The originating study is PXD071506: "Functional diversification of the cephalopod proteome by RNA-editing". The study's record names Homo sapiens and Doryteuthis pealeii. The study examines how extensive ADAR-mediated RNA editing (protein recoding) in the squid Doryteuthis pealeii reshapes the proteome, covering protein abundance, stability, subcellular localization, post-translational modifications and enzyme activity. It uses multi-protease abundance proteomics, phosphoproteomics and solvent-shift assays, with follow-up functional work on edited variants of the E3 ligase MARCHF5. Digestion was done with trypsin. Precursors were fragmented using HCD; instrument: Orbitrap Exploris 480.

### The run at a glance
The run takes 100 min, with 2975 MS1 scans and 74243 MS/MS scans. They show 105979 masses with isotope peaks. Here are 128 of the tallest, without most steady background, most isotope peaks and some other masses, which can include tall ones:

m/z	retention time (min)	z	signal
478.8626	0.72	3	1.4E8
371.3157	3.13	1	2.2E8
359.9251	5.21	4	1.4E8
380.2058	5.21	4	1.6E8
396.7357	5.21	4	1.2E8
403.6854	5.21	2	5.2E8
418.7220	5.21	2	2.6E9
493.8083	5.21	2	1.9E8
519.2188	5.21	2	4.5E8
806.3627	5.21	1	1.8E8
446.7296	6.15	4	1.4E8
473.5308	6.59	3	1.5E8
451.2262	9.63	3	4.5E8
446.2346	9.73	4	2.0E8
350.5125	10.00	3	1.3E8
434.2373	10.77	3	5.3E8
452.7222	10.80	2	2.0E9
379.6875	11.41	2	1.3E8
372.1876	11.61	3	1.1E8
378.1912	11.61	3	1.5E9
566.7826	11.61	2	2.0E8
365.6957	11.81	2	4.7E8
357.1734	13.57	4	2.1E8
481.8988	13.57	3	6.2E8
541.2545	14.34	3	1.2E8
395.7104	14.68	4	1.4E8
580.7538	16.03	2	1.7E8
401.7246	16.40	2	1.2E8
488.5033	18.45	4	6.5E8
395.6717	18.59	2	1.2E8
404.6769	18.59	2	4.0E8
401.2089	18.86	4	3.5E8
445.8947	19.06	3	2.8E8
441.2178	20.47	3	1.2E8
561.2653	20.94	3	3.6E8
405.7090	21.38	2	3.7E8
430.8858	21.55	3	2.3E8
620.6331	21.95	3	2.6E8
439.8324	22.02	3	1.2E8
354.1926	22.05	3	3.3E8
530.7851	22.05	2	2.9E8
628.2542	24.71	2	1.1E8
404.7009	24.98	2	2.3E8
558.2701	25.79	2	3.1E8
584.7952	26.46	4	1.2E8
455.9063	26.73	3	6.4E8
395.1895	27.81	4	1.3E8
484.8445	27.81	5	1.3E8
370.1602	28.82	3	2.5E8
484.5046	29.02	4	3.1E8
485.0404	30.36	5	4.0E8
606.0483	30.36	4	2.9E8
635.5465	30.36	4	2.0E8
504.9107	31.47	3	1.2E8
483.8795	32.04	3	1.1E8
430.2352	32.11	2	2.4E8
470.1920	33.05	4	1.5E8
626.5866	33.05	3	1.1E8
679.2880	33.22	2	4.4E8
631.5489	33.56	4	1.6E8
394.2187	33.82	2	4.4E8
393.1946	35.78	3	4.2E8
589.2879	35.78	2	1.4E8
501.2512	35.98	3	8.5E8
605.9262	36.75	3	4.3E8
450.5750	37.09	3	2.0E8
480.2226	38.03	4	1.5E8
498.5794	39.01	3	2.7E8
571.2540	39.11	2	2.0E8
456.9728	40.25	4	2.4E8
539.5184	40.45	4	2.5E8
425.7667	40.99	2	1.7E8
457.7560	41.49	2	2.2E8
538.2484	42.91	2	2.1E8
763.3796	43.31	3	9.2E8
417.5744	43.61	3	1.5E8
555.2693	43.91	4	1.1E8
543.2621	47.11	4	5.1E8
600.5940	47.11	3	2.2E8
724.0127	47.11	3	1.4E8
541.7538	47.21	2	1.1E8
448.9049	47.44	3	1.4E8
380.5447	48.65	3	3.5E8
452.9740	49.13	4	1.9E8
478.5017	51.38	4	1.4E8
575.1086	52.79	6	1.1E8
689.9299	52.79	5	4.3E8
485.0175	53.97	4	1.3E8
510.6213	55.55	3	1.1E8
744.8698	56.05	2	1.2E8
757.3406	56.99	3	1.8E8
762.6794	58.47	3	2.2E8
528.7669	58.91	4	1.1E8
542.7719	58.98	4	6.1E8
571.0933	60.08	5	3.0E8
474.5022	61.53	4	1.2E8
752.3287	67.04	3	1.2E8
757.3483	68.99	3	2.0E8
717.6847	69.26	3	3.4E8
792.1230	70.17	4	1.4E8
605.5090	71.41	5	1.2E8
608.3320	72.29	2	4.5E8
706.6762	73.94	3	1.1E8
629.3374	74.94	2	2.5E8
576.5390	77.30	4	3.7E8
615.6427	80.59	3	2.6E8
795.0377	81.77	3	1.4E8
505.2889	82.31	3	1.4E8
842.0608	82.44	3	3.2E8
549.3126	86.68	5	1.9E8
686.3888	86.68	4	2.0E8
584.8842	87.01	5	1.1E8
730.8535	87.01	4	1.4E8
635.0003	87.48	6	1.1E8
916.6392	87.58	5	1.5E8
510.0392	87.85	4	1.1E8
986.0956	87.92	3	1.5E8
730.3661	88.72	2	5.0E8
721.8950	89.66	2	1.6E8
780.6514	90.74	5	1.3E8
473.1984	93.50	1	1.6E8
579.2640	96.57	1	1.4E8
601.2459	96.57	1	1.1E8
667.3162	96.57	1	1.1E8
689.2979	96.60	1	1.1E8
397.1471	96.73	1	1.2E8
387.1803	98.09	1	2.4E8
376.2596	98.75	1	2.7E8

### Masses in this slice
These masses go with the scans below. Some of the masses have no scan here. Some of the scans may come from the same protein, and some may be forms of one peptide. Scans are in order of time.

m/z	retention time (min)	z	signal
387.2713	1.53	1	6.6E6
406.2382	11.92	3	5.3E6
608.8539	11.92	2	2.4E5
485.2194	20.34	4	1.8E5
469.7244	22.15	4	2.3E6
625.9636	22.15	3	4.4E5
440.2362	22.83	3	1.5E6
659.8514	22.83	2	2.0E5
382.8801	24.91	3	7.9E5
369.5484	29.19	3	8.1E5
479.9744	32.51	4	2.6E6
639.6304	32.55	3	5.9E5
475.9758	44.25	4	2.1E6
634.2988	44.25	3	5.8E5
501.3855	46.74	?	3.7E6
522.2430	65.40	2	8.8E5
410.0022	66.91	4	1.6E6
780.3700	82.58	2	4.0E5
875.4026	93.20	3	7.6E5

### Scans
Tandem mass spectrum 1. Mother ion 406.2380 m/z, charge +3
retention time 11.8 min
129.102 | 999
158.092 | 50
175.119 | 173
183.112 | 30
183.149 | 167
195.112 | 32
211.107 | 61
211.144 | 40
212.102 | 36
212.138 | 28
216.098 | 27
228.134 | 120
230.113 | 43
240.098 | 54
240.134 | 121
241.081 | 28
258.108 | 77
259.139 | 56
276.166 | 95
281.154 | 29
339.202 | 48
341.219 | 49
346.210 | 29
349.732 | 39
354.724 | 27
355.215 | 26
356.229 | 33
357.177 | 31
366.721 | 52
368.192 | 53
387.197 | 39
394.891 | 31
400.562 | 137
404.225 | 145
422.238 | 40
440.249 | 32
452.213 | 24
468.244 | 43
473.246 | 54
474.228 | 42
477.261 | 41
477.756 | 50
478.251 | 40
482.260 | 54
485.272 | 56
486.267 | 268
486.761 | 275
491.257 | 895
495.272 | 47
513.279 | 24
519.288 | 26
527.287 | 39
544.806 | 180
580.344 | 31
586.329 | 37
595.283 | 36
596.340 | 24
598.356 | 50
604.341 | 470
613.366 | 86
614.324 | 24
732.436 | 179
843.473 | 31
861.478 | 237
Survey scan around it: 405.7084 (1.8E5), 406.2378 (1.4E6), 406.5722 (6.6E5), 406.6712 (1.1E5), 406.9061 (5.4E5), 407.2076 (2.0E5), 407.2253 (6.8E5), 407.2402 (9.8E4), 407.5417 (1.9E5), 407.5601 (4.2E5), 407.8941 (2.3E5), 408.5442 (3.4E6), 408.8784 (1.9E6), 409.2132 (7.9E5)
Annotated peaks: 158.092 = y1-17 | 175.119 = y1 | 211.144 = b2-17 | 212.102 = int QT-18 | 216.098 = int SQ | 228.134 = int VQ | 230.113 = int QT | 240.098 = int QE-18 | 258.108 = int QE | 259.139 = y2-17 | 276.166 = y2 | 339.202 = b3-17 | 354.724 = b6-18(2+) | 355.215 = b6-17(2+) | 356.229 = b3 | 357.177 = int VQE | 366.721 = y6(2+) | 387.197 = y3-17 | 400.562 = precursor-17(3+) | 404.225 = y3 | 422.238 = y7-18(2+) | 468.244 = b4-17 | 473.246 = y4-18 | 474.228 = y4-17 | 485.272 = b4 | 486.267 = y8-18(2+) | 486.761 = y8-17(2+) | 491.257 = y4 | 495.272 = y8(2+) | 513.279 = b9-17(2+) | 544.806 = y9(2+) | 586.329 = y5-18 | 596.340 = b5-17 | 604.341 = y5 | 613.366 = b5 | 732.436 = y6 | 843.473 = y7-18 | 861.478 = y7
Ranked matches:
- KVQEKLSQTR (99%)
Source protein: Myosin heavy chain V (MyoV, Q9U487, Doryteuthis pealeii)

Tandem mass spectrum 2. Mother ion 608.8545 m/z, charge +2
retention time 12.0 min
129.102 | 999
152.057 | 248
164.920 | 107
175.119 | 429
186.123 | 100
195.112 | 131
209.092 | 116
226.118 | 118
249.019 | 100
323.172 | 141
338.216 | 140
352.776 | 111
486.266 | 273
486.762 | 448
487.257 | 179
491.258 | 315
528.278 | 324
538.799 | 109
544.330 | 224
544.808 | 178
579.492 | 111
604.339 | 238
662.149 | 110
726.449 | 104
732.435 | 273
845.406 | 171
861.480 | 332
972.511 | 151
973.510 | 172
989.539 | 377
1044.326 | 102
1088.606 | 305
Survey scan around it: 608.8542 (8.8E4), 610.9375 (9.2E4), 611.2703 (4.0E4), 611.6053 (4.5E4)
Same neutral mass as scan 1, in a different charge state and at about the same time. The peaks in common include that scan's y1, y4, y5, y6, y7 and y9(2+).
Annotated peaks: 175.119 = y1 | 338.216 = b3-18 | 486.266 = y8-18(2+) | 486.762 = y8-17(2+) | 491.258 = y4 | 544.808 = y9(2+) | 604.339 = y5 | 726.449 = b6 | 732.435 = y6 | 861.480 = y7 | 972.511 = y8-17 | 973.510 = y8-17 isotope | 989.539 = y8 | 1088.606 = y9
Ranked matches:
- KVQEKLSQTR (99%)
Source protein: Myosin heavy chain V (MyoV, Q9U487, Doryteuthis pealeii)

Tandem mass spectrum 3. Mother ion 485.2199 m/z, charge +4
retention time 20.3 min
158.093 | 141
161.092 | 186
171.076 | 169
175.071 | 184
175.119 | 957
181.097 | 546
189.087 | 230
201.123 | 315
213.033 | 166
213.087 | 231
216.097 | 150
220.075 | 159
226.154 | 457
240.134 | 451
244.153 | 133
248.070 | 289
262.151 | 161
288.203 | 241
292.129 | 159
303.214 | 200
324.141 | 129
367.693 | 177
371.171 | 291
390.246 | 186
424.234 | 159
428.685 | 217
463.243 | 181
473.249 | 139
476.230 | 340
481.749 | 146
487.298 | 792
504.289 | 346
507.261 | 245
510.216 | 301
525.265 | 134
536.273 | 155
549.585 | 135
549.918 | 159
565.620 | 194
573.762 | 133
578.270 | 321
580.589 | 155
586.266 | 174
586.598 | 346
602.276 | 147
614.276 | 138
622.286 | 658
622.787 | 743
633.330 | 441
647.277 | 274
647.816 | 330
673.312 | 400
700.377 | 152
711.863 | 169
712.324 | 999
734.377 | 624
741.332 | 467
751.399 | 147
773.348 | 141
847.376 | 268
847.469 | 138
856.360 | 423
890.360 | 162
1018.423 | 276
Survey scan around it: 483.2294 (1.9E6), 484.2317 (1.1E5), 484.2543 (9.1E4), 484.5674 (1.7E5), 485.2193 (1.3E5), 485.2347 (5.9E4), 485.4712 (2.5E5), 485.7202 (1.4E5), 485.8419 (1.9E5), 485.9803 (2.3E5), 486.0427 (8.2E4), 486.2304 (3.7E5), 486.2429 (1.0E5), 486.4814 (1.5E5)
Annotated peaks: 158.093 = y1-17 | 175.119 = y1 | 288.203 = y2 | 292.129 = b2 | 324.141 = y4(2+) | 510.216 = y3 | 549.585 = y13(3+) | 549.918 = y13(3+) isotope | 573.762 = y8(2+) | 622.286 = y9(2+) | 622.787 = y9(2+) isotope | 647.277 = y4 | 773.348 = y12(2+) | 890.360 = y6 | 1018.423 = y7
Ranked matches:
- YQTSNTPKQNEHC(cys)LR (90%)
Source protein: Myosin heavy chain V (MyoV, Q9U487, Doryteuthis pealeii)

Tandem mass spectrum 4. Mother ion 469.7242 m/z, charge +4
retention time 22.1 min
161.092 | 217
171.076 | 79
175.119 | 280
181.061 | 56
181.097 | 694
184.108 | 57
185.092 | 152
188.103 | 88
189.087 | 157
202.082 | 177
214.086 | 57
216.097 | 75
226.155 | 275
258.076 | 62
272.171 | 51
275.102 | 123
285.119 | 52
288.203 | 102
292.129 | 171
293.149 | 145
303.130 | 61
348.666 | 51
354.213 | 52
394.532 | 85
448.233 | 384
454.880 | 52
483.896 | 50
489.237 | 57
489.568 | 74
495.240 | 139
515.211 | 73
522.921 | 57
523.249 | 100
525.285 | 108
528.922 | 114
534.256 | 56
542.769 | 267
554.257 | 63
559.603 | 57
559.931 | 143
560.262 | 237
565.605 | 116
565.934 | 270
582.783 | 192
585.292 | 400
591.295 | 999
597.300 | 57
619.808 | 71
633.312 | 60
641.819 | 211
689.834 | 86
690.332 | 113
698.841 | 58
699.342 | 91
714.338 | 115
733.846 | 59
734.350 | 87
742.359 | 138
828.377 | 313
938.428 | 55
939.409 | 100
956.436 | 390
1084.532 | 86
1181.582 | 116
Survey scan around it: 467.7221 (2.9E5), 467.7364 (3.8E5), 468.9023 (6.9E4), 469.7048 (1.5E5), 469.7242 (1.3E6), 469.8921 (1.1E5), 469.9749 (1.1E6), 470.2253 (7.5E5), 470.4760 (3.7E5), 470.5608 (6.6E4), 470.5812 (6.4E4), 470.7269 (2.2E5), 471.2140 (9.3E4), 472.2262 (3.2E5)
Against scan 3, this peptide measures about 61.98 Da lighter. The peaks in common include that scan's b2, y1 and y2. Moved by the same mass, divided by the ion's charge: that scan's y3 to 448.233, y4 to 585.292, y4(2+) to 293.149, y6 to 828.377, y7 to 956.436.
Annotated peaks: 161.092 = int TS-28 | 171.076 = int TS-18 | 175.119 = y1 | 188.103 = int NT-28 | 189.087 = int TS | 202.082 = int SN | 216.097 = int NT | 226.155 = int PK | 275.102 = b2-17 | 285.119 = int TSN-18 | 288.203 = y2 | 292.129 = b2 | 293.149 = y4(2+) | 303.130 = int TSN | 348.666 = y5-18(2+) | 354.213 = int PKQ | 394.532 = y9(3+) | 448.233 = y3 | 495.240 = y12(3+) | 528.922 = y13(3+) | 534.256 = y8-17(2+) | 542.769 = y8(2+) | 582.783 = y9-17(2+) | 585.292 = y4 | 591.295 = y9(2+) | 597.300 = int PKQNE | 633.312 = y10-17(2+) | 641.819 = y10(2+) | 689.834 = y11-18(2+) | 690.332 = y11-17(2+) | 698.841 = y11(2+) | 699.342 = y11(2+) isotope | 714.338 = y5 | 733.846 = y12-17(2+) | 734.350 = y12-17(2+) isotope | 742.359 = y12(2+) | 828.377 = y6 | 938.428 = y7-18 | 939.409 = y7-17 | 956.436 = y7 | 1084.532 = y8 | 1181.582 = y9
Ranked matches:
- YQTSNTPKQNEHC(cam)LR (99%)
Source protein: Myosin heavy chain V (MyoV, Q9U487, Doryteuthis pealeii)

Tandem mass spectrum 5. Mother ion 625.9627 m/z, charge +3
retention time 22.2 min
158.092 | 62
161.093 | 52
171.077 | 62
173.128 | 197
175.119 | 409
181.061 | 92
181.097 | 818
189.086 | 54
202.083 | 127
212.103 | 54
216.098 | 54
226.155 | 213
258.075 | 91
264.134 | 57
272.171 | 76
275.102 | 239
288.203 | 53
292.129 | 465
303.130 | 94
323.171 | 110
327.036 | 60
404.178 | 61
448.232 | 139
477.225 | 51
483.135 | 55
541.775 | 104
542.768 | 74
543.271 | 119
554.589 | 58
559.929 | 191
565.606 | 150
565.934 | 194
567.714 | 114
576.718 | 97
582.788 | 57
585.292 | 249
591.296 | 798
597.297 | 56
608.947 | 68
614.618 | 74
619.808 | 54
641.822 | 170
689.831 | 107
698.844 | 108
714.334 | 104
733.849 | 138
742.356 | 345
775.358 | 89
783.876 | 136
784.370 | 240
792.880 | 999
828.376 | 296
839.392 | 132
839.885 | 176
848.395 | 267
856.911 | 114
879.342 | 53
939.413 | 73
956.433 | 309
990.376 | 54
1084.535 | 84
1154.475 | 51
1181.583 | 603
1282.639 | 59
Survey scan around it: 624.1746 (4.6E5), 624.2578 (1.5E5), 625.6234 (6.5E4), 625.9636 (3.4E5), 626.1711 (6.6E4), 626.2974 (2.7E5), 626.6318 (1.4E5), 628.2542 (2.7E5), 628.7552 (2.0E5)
Same neutral mass as scan 4, at another charge and at about the same time. The peaks in common include scan 4's y7, y8, y8(2+), y9, y9(2+), y10(2+), y11(2+) and y12(2+).
Annotated peaks: 158.092 = y1-17 | 161.093 = int TS-28 | 171.077 = int TS-18 | 175.119 = y1 | 189.086 = int TS | 202.083 = int SN | 216.098 = int NT | 226.155 = int PK | 264.134 = a2 | 275.102 = b2-17 | 288.203 = y2 | 292.129 = b2 | 303.130 = int TSN | 404.178 = int TSNT | 448.232 = y3 | 542.768 = y8(2+) | 582.788 = y9-17(2+) | 585.292 = y4 | 591.296 = y9(2+) | 597.297 = int PKQNE | 641.822 = y10(2+) | 689.831 = y11-18(2+) | 698.844 = y11(2+) | 714.334 = y5 | 733.849 = y12-17(2+) | 742.356 = y12(2+) | 783.876 = y13-18(2+) | 784.370 = y13-17(2+) | 792.880 = y13(2+) | 828.376 = y6 | 848.395 = y14-17(2+) | 856.911 = y14(2+) | 939.413 = y7-17 | 956.433 = y7 | 1084.535 = y8 | 1181.583 = y9 | 1282.639 = y10
Ranked matches:
- YQTSNTPKQNEHC(cam)LR (99%)
Source protein: Myosin heavy chain V (MyoV, Q9U487, Doryteuthis pealeii)

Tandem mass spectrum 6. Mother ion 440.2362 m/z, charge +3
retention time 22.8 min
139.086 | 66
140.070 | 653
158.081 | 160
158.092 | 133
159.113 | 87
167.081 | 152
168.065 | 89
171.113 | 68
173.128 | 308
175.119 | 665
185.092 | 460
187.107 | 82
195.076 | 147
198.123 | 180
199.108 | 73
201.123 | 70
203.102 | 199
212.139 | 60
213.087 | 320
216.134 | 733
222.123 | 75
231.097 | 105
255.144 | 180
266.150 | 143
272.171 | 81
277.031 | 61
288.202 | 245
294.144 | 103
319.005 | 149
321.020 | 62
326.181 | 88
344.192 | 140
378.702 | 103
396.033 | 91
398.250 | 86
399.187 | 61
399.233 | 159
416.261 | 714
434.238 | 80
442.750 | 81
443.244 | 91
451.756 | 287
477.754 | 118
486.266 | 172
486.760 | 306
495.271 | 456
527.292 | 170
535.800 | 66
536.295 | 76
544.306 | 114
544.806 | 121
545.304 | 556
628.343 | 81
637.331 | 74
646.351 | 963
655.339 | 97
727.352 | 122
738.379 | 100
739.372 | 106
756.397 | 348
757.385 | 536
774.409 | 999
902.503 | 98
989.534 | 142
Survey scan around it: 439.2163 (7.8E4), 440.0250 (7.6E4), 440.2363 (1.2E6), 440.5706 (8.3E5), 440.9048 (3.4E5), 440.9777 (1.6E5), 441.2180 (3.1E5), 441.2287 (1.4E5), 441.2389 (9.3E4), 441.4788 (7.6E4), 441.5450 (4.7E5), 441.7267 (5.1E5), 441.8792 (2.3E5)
Annotated peaks: 158.092 = y1-17 | 159.113 = int VS-28 | 173.128 = int TV-28 | 175.119 = y1 | 187.107 = int VS | 198.123 = int SK-18 | 201.123 = int TV | 203.102 = a2 | 213.087 = b2-18 | 216.134 = int SK | 231.097 = b2 | 288.202 = y2 | 326.181 = int SKQ-18 | 344.192 = int SKQ | 398.250 = y3-18 | 399.187 = b4-18 | 399.233 = y3-17 | 416.261 = y3 | 442.750 = y7-18(2+) | 443.244 = y7-17(2+) | 451.756 = y7(2+) | 486.266 = y8-18(2+) | 486.760 = y8-17(2+) | 495.271 = y8(2+) | 527.292 = y4-18 | 535.800 = y9-18(2+) | 536.295 = y9-17(2+) | 544.806 = y9(2+) | 545.304 = y4 | 628.343 = y5-18 | 646.351 = y5 | 655.339 = b6-18 | 902.503 = y7 | 989.534 = y8
Ranked matches:
- ETVSKQTEQIR (99%)
Source protein: Myosin heavy chain V (MyoV, Q9U487, Doryteuthis pealeii)

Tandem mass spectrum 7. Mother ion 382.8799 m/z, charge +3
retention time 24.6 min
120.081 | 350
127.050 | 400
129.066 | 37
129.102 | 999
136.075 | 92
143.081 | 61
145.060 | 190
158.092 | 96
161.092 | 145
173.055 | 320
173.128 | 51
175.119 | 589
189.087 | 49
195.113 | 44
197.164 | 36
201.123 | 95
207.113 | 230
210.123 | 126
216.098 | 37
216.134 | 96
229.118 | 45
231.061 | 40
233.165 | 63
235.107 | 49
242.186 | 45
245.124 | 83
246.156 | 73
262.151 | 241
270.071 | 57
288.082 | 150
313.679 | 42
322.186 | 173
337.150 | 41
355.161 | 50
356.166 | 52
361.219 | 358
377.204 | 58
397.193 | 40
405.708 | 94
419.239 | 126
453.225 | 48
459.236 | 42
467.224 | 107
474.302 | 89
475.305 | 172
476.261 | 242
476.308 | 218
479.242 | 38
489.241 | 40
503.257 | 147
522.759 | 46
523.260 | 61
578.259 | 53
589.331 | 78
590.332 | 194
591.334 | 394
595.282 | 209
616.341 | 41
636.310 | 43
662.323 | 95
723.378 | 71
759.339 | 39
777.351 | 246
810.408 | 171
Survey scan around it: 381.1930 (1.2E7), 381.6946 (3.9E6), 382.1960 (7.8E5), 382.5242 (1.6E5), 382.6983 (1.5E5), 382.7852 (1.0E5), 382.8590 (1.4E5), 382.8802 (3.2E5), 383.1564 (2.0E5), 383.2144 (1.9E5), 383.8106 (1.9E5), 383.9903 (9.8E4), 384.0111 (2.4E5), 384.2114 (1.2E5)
Annotated peaks: 120.081 = immonium F | 158.092 = y1-17 | 175.119 = y1 | 210.123 = y3(2+) | 242.186 = b2 | 322.186 = y2 | 377.204 = precursor-17(3+) | 419.239 = y3 | 453.225 = y8(2+) | 459.236 = y4-17 | 476.261 = y4 | 662.323 = y6 | 759.339 = y7-18 | 777.351 = y7
Ranked matches:
- KLKDGEGPFR (99%)
Source protein: Myosin heavy chain V (MyoV, Q9U487, Doryteuthis pealeii)

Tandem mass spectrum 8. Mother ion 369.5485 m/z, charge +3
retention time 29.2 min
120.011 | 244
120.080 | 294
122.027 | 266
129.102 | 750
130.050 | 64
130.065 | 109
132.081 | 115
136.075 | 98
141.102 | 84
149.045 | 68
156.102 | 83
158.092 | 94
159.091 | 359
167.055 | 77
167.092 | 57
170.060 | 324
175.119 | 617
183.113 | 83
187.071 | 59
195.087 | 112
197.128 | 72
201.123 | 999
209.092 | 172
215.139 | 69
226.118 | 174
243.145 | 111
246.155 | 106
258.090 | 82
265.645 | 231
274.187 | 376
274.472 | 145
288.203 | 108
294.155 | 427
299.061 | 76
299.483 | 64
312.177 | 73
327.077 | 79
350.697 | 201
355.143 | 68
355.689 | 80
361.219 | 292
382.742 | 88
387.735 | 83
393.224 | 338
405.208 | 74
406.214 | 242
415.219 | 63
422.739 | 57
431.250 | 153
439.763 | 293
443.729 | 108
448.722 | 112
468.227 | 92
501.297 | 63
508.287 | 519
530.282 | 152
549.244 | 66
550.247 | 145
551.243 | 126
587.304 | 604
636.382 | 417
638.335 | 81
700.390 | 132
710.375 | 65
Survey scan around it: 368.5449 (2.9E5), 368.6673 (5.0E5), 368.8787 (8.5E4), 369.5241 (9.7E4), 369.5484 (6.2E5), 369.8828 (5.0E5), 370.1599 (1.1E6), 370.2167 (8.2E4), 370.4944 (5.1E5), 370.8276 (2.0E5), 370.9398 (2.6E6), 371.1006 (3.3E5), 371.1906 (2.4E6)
Annotated peaks: 120.080 = immonium F | 158.092 = y1-17 | 175.119 = y1 | 201.123 = a2 | 274.187 = y2 | 361.219 = y3 | 382.742 = y6(2+) | 431.250 = y7-17(2+) | 439.763 = y7(2+) | 508.287 = y4 | 636.382 = y5
Ranked matches:
- DINKKFSVR (99%)
Source protein: Vacuolar protein sorting-associated protein 26B (VPS26B, Q4G0F5, Homo sapiens)

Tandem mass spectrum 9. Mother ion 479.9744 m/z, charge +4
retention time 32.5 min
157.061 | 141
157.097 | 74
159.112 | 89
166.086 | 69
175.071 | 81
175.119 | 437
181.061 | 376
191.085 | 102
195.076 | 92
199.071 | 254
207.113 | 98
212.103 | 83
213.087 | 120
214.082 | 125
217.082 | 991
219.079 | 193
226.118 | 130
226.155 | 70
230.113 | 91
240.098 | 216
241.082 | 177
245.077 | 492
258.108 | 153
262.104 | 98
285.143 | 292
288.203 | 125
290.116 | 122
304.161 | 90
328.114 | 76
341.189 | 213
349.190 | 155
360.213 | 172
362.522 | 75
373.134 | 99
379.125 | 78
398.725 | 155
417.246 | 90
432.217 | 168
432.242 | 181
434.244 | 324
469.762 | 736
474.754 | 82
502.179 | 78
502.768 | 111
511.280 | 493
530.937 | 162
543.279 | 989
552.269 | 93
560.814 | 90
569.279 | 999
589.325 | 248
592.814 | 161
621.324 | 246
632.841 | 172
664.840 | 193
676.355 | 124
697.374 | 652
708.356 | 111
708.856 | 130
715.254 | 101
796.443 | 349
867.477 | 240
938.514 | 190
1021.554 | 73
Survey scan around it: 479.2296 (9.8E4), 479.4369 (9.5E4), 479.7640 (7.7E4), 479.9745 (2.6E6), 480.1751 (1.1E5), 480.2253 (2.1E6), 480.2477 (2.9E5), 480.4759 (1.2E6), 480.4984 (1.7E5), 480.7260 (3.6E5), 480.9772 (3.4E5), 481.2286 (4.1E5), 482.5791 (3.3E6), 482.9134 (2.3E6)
Annotated peaks: 157.061 = int SS-18 | 157.097 = int GV | 175.071 = int SS | 175.119 = y1 | 191.085 = int M(ox)A-28 | 217.082 = a2 | 219.079 = int M(ox)A | 230.113 = int EQ-28 | 240.098 = int EQ-18 | 245.077 = b2 | 258.108 = int EQ | 285.143 = y4(2+) | 290.116 = int M(ox)AA | 304.161 = y2 | 349.190 = y5(2+) | 362.522 = y9(3+) | 373.134 = b3 | 398.725 = y6(2+) | 432.217 = y3 | 434.244 = y7(2+) | 469.762 = y8(2+) | 502.179 = b4 | 511.280 = y9-64(2+) | 543.279 = y9(2+) | 560.814 = y10-64(2+) | 569.279 = y4 | 589.325 = y11-64(2+) | 592.814 = y10(2+) | 621.324 = y11(2+) | 632.841 = y12-64(2+) | 664.840 = y12(2+) | 676.355 = y13-64(2+) | 697.374 = y5 | 708.356 = y13(2+) | 708.856 = y13(2+) isotope | 715.254 = b7-18 | 796.443 = y6 | 867.477 = y7 | 938.514 = y8 | 1021.554 = y9-64
Ranked matches:
- DEQESSGVM(ox)AAVKHQER (99%)
Source protein: Myosin heavy chain V (MyoV, Q9U487, Doryteuthis pealeii)

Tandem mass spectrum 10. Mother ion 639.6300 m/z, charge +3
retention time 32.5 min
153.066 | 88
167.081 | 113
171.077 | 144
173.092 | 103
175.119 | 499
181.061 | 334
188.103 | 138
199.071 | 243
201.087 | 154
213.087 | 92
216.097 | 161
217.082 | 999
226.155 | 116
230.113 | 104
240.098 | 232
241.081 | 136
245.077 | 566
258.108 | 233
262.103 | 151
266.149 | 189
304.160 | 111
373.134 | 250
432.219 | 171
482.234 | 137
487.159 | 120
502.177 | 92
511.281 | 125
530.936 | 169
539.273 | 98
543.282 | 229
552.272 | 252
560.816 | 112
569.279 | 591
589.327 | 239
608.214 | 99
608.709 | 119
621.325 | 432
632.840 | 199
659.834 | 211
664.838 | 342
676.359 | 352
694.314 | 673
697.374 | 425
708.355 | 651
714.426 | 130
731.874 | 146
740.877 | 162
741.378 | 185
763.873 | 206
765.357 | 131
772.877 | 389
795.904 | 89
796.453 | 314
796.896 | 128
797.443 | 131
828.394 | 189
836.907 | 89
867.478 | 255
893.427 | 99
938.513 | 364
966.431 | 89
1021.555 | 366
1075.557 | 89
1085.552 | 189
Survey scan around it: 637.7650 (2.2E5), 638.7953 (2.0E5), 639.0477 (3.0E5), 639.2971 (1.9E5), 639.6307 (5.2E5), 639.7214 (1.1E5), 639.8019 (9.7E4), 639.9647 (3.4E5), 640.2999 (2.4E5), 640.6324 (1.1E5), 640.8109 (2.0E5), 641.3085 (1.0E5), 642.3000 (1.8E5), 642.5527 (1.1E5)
Same neutral mass as scan 9, in a different charge state and at about the same time. The peaks in common include that scan's y4, y5, y7, y8, y9(2+), y11(2+), y12(2+) and y13(2+).
Annotated peaks: 175.119 = y1 | 217.082 = a2 | 230.113 = int EQ-28 | 240.098 = int EQ-18 | 245.077 = b2 | 258.108 = int EQ | 304.160 = y2 | 373.134 = b3 | 432.219 = y3 | 502.177 = b4 | 511.281 = y9-64(2+) | 543.282 = y9(2+) | 569.279 = y4 | 589.327 = y11-64(2+) | 621.325 = y11(2+) | 632.840 = y12-64(2+) | 664.838 = y12(2+) | 676.359 = y13-64(2+) | 697.374 = y5 | 708.355 = y13(2+) | 740.877 = y14-64(2+) | 741.378 = y14-64(2+) isotope | 763.873 = y14-18(2+) | 772.877 = y14(2+) | 828.394 = y15-17(2+) | 836.907 = y15(2+) | 867.478 = y7 | 938.513 = y8 | 1021.555 = y9-64 | 1085.552 = y9
Ranked matches:
- DEQESSGVM(ox)AAVKHQER (99%)
Source protein: Myosin heavy chain V (MyoV, Q9U487, Doryteuthis pealeii)

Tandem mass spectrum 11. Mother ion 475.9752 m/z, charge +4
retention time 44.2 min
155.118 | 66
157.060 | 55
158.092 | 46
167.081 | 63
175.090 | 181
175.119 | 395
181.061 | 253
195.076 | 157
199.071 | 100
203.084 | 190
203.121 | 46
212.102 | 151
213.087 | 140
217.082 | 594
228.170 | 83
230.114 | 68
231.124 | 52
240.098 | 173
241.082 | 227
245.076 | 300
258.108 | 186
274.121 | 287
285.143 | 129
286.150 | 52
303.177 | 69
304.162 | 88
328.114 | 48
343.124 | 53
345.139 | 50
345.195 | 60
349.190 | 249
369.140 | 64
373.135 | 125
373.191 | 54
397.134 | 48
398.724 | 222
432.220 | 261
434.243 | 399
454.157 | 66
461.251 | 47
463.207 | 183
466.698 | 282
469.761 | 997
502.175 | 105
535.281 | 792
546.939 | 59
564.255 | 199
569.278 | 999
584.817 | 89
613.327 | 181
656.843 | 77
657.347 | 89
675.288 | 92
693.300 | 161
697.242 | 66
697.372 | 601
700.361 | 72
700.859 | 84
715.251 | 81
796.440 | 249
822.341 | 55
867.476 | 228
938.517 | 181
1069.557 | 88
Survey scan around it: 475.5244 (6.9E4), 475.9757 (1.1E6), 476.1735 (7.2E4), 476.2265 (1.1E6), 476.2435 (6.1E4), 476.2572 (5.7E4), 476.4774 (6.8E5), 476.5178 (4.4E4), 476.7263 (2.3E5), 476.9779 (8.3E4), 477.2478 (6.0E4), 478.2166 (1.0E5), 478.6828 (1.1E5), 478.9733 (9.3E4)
Against scan 10, this peptide measures about 16.00 Da lighter. The peaks in common include scan 10's b4, y1, y2, y3, y4, y5, y7 and y8. Shifted by that mass, divided by the ion's charge: that scan's y9 to 1069.557, y9(2+) to 535.281, y11(2+) to 613.327, y12(2+) to 656.843, y13(2+) to 700.361.
Annotated peaks: 158.092 = y1-17 | 175.090 = int MA-28 | 175.119 = y1 | 203.084 = int MA | 217.082 = a2 | 228.170 = int VK | 230.114 = int EQ-28 | 240.098 = int EQ-18 | 245.076 = b2 | 258.108 = int EQ | 274.121 = int MAA | 285.143 = y4(2+) | 286.150 = y2-18 | 304.162 = y2 | 345.139 = a3 | 349.190 = y5(2+) | 373.135 = b3 | 373.191 = int VMAA | 398.724 = y6(2+) | 432.220 = y3 | 434.243 = y7(2+) | 461.251 = y8-17(2+) | 469.761 = y8(2+) | 502.175 = b4 | 535.281 = y9(2+) | 569.278 = y4 | 584.817 = y10(2+) | 613.327 = y11(2+) | 656.843 = y12(2+) | 657.347 = y12(2+) isotope | 697.372 = y5 | 700.361 = y13(2+) | 700.859 = y13(2+) isotope | 715.251 = b7-18 | 796.440 = y6 | 867.476 = y7 | 938.517 = y8 | 1069.557 = y9
Ranked matches:
- DEQESSGVMAAVKHQER (99%)
Source protein: Myosin heavy chain V (MyoV, Q9U487, Doryteuthis pealeii)

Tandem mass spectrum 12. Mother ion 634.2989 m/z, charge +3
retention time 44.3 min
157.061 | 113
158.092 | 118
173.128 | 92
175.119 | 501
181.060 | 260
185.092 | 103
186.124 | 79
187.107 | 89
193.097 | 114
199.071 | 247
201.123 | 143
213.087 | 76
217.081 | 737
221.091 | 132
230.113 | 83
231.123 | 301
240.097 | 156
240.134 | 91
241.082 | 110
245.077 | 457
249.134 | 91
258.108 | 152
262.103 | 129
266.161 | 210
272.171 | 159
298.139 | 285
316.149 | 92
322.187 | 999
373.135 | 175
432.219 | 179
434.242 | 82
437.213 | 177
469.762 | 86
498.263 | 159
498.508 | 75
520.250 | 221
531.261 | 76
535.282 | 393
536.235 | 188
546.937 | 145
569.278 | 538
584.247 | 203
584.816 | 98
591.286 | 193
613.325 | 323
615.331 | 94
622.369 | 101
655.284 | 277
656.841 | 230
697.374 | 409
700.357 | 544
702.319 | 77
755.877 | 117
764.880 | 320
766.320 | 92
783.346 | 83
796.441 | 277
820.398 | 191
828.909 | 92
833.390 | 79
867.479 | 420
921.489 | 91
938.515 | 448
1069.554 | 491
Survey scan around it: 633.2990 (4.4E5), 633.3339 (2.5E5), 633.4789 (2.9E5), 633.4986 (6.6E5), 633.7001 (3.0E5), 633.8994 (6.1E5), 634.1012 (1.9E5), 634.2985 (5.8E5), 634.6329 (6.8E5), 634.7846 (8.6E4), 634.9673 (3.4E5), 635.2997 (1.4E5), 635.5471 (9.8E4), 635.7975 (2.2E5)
Same neutral mass as scan 11, at another charge and at about the same time. Recurring here: that scan's y8, y8(2+), y9, y9(2+), y10(2+), y11(2+), y12(2+) and y13(2+).
Annotated peaks: 158.092 = y1-17 | 175.119 = y1 | 217.081 = a2 | 230.113 = int EQ-28 | 240.097 = int EQ-18 | 245.077 = b2 | 258.108 = int EQ | 266.161 = int KH | 373.135 = b3 | 432.219 = y3 | 434.242 = y7(2+) | 469.762 = y8(2+) | 535.282 = y9(2+) | 569.278 = y4 | 584.816 = y10(2+) | 613.325 = y11(2+) | 656.841 = y12(2+) | 697.374 = y5 | 700.357 = y13(2+) | 755.877 = y14-18(2+) | 764.880 = y14(2+) | 796.441 = y6 | 820.398 = y15-17(2+) | 828.909 = y15(2+) | 867.479 = y7 | 921.489 = y8-17 | 938.515 = y8 | 1069.554 = y9
Ranked matches:
- DEQESSGVMAAVKHQER (99%)
Source protein: Myosin heavy chain V (MyoV, Q9U487, Doryteuthis pealeii)

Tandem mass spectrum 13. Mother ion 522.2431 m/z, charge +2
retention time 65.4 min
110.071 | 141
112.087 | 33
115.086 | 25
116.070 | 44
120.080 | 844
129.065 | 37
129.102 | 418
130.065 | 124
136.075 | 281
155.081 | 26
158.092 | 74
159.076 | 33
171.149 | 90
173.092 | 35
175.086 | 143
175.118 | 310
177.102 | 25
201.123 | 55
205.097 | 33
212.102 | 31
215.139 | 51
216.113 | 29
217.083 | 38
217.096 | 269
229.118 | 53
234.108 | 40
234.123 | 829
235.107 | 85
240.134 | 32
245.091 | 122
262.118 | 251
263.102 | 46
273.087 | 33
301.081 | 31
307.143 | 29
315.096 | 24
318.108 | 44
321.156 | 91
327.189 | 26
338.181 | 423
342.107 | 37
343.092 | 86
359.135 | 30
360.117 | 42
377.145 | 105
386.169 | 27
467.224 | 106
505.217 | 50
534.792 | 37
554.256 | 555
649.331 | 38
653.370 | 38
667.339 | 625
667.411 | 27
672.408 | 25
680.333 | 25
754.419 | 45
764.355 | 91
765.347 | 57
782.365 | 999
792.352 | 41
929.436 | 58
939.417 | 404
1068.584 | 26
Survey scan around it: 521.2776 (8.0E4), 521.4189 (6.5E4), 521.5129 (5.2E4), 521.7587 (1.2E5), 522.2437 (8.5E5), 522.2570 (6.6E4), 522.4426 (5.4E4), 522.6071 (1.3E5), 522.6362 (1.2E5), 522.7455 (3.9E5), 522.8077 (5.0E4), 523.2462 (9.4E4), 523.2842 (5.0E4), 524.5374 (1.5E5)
Annotated peaks: 112.087 = immonium R-17 | 120.080 = immonium F | 136.075 = immonium Y | 158.092 = y1-17 | 175.118 = y1 | 201.123 = int LS | 217.083 = int SE | 229.118 = int DL | 234.123 = a2 | 235.107 = int FD-28 | 245.091 = b2-17 | 262.118 = b2 | 263.102 = int FD | 321.156 = y2-17 | 338.181 = y2 | 359.135 = b3-18 | 360.117 = b3-17 | 377.145 = b3 | 467.224 = y3 | 554.256 = y4 | 649.331 = y5-18 | 667.339 = y5 | 764.355 = y6-18 | 765.347 = y6-17 | 782.365 = y6 | 929.436 = y7
Ranked matches:
- NFDLSEYR (99%)
Source protein: Myosin heavy chain V (MyoV, Q9U487, Doryteuthis pealeii)

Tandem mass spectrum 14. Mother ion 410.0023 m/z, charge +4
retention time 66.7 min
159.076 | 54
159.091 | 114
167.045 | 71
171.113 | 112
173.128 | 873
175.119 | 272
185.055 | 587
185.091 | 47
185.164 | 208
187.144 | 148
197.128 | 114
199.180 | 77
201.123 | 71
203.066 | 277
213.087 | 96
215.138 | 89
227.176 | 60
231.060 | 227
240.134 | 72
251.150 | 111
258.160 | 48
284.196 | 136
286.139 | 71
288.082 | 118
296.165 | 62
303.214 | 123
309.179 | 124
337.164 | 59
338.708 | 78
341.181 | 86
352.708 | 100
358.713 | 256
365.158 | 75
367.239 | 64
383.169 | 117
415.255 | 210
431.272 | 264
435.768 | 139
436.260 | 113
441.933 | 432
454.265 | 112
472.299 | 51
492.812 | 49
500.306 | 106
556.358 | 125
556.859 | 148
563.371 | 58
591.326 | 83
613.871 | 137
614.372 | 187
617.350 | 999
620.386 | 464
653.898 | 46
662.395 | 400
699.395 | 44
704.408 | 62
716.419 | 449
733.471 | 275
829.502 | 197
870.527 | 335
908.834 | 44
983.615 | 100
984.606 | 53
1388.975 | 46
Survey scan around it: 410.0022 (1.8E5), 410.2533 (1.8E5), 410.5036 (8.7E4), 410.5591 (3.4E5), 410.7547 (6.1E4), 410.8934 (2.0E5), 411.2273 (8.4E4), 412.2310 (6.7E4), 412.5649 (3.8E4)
Annotated peaks: 175.119 = y1 | 187.144 = a2 | 197.128 = b2-18 | 215.138 = b2 | 303.214 = y2 | 341.181 = int PDK | 367.239 = y6(2+) | 435.768 = y7(2+) | 441.933 = y11(3+) | 454.265 = int PDKL | 500.306 = b9-18(2+) | 556.358 = y9(2+) | 556.859 = y9(2+) isotope | 563.371 = y4 | 591.326 = int PDKLH | 613.871 = y10(2+) | 614.372 = y10(2+) isotope | 620.386 = y5 | 662.395 = y11(2+) | 704.408 = int PDKLHL | 733.471 = y6 | 870.527 = y7 | 983.615 = y8
Ranked matches:
- ITVPDKLHLGFIKR (99%)
Source protein: Myosin heavy chain V (MyoV, Q9U487, Doryteuthis pealeii)

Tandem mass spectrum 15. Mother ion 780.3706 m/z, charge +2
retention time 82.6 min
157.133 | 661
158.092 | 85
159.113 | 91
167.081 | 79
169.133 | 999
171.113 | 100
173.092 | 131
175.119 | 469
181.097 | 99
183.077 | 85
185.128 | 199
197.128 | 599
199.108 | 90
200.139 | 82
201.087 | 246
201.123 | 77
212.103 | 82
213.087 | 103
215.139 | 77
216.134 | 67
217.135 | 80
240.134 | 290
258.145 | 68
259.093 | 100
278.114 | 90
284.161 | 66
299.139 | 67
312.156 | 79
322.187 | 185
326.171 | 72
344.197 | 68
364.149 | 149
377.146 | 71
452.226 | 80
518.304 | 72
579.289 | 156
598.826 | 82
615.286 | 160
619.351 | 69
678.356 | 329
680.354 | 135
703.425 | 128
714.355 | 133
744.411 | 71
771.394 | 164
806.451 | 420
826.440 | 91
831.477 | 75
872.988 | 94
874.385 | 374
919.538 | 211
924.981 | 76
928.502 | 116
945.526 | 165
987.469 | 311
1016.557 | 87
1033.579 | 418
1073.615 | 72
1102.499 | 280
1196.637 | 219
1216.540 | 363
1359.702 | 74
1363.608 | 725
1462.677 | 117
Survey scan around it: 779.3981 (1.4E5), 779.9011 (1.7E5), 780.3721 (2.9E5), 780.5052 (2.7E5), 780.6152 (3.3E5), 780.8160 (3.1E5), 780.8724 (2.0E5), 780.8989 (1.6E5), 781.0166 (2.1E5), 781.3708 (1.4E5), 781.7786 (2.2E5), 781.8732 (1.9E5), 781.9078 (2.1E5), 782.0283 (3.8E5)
Annotated peaks: 158.092 = y1-17 | 169.133 = a2 | 175.119 = y1 | 197.128 = b2 | 278.114 = int YN | 344.197 = b3 | 377.146 = int FND | 452.226 = y3 | 615.286 = y4 | 714.355 = y5 | 874.385 = y6 | 987.469 = y7 | 1102.499 = y8 | 1216.540 = y9 | 1363.608 = y10 | 1462.677 = y11
Ranked matches:
- PVFNDLC(cam)VYNYR (99%)
Source protein: Myosin heavy chain V (MyoV, Q9U487, Doryteuthis pealeii)

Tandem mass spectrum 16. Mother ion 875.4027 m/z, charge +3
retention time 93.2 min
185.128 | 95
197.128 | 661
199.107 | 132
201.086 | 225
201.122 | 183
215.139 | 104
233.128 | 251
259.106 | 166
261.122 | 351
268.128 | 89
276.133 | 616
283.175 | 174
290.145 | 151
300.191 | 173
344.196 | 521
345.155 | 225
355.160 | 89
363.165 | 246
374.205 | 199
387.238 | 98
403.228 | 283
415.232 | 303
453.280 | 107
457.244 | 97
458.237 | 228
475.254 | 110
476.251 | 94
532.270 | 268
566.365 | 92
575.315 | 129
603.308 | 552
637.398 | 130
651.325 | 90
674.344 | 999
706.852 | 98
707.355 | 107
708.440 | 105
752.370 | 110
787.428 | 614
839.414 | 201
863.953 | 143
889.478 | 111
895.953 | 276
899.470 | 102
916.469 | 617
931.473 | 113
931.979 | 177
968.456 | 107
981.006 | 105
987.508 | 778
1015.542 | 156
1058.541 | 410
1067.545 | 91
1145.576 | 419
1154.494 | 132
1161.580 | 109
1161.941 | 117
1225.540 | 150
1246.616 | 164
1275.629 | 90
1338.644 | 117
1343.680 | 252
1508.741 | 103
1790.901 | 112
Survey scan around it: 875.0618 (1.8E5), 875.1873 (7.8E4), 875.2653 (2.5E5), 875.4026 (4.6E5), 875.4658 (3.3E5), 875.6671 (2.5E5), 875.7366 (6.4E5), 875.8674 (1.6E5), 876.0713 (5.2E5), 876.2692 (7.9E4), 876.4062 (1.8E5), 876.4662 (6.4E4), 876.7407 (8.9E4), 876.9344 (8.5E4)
Annotated peaks: 185.128 = int IA | 199.107 = int PT | 201.086 = int AE | 201.122 = int SL | 259.106 = b2-17 | 276.133 = b2 | 290.145 = y2 | 300.191 = int SLV | 345.155 = b3-18 | 363.165 = b3 | 403.228 = y3 | 458.237 = b4-18 | 476.251 = b4 | 532.270 = y4 | 575.315 = b5 | 603.308 = y5 | 674.344 = y6 | 706.852 = y14-98(2+) | 707.355 = y14-98(2+) isotope | 787.428 = y7 | 916.469 = y8 | 987.508 = y9 | 1058.541 = y10 | 1145.576 = y11 | 1246.616 = y12 | 1343.680 = y13
Ranked matches:
- FQSLVSATS(ph)LS(ph)PTSAAEIAAELDR (35%)
- FQSLVS(ph)ATSLS(ph)PTSAAEIAAELDR (30%)
- FQSLVSAT(ph)SLS(ph)PTSAAEIAAELDR (25%)
The fragments leave the site open.
Source protein: Myosin heavy chain V (MyoV, Q9U487, Doryteuthis pealeii)

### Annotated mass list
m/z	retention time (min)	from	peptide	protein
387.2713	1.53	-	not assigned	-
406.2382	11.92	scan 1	KVQEKLSQTR	MyoV
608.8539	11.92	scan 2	KVQEKLSQTR	MyoV
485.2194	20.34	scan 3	YQTSNTPKQNEHC(cys)LR	MyoV
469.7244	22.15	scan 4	YQTSNTPKQNEHC(cam)LR	MyoV
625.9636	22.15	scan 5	YQTSNTPKQNEHC(cam)LR	MyoV
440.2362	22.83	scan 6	ETVSKQTEQIR	MyoV
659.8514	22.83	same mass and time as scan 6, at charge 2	ETVSKQTEQIR	MyoV
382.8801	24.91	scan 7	KLKDGEGPFR	MyoV
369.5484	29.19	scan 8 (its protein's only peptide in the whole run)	DINKKFSVR	VPS26B (rests on one peptide)
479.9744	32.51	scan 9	DEQESSGVM(ox)AAVKHQER	MyoV
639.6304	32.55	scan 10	DEQESSGVM(ox)AAVKHQER	MyoV
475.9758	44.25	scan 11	DEQESSGVMAAVKHQER	MyoV
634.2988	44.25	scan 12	DEQESSGVMAAVKHQER	MyoV
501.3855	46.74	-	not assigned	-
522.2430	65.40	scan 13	NFDLSEYR	MyoV
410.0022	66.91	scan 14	ITVPDKLHLGFIKR	MyoV
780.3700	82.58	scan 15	PVFNDLC(cam)VYNYR	MyoV
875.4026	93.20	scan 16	FQSLVSATS(ph)LS(ph)PTSAAEIAAELDR (site uncertain)	MyoV

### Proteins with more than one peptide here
- Scans 1, 2, 3, 4, 5, 6, 7, 9, 10, 11, 12, 13, 14, 15 and 16: 9 peptides of Myosin heavy chain V (MyoV, Q9U487, Doryteuthis pealeii). These scans cover residues 1394-1404, 1416-1425, 1427-1467, 1572-1606, 1794-1803 and 1835-1848 of its 1849 residues.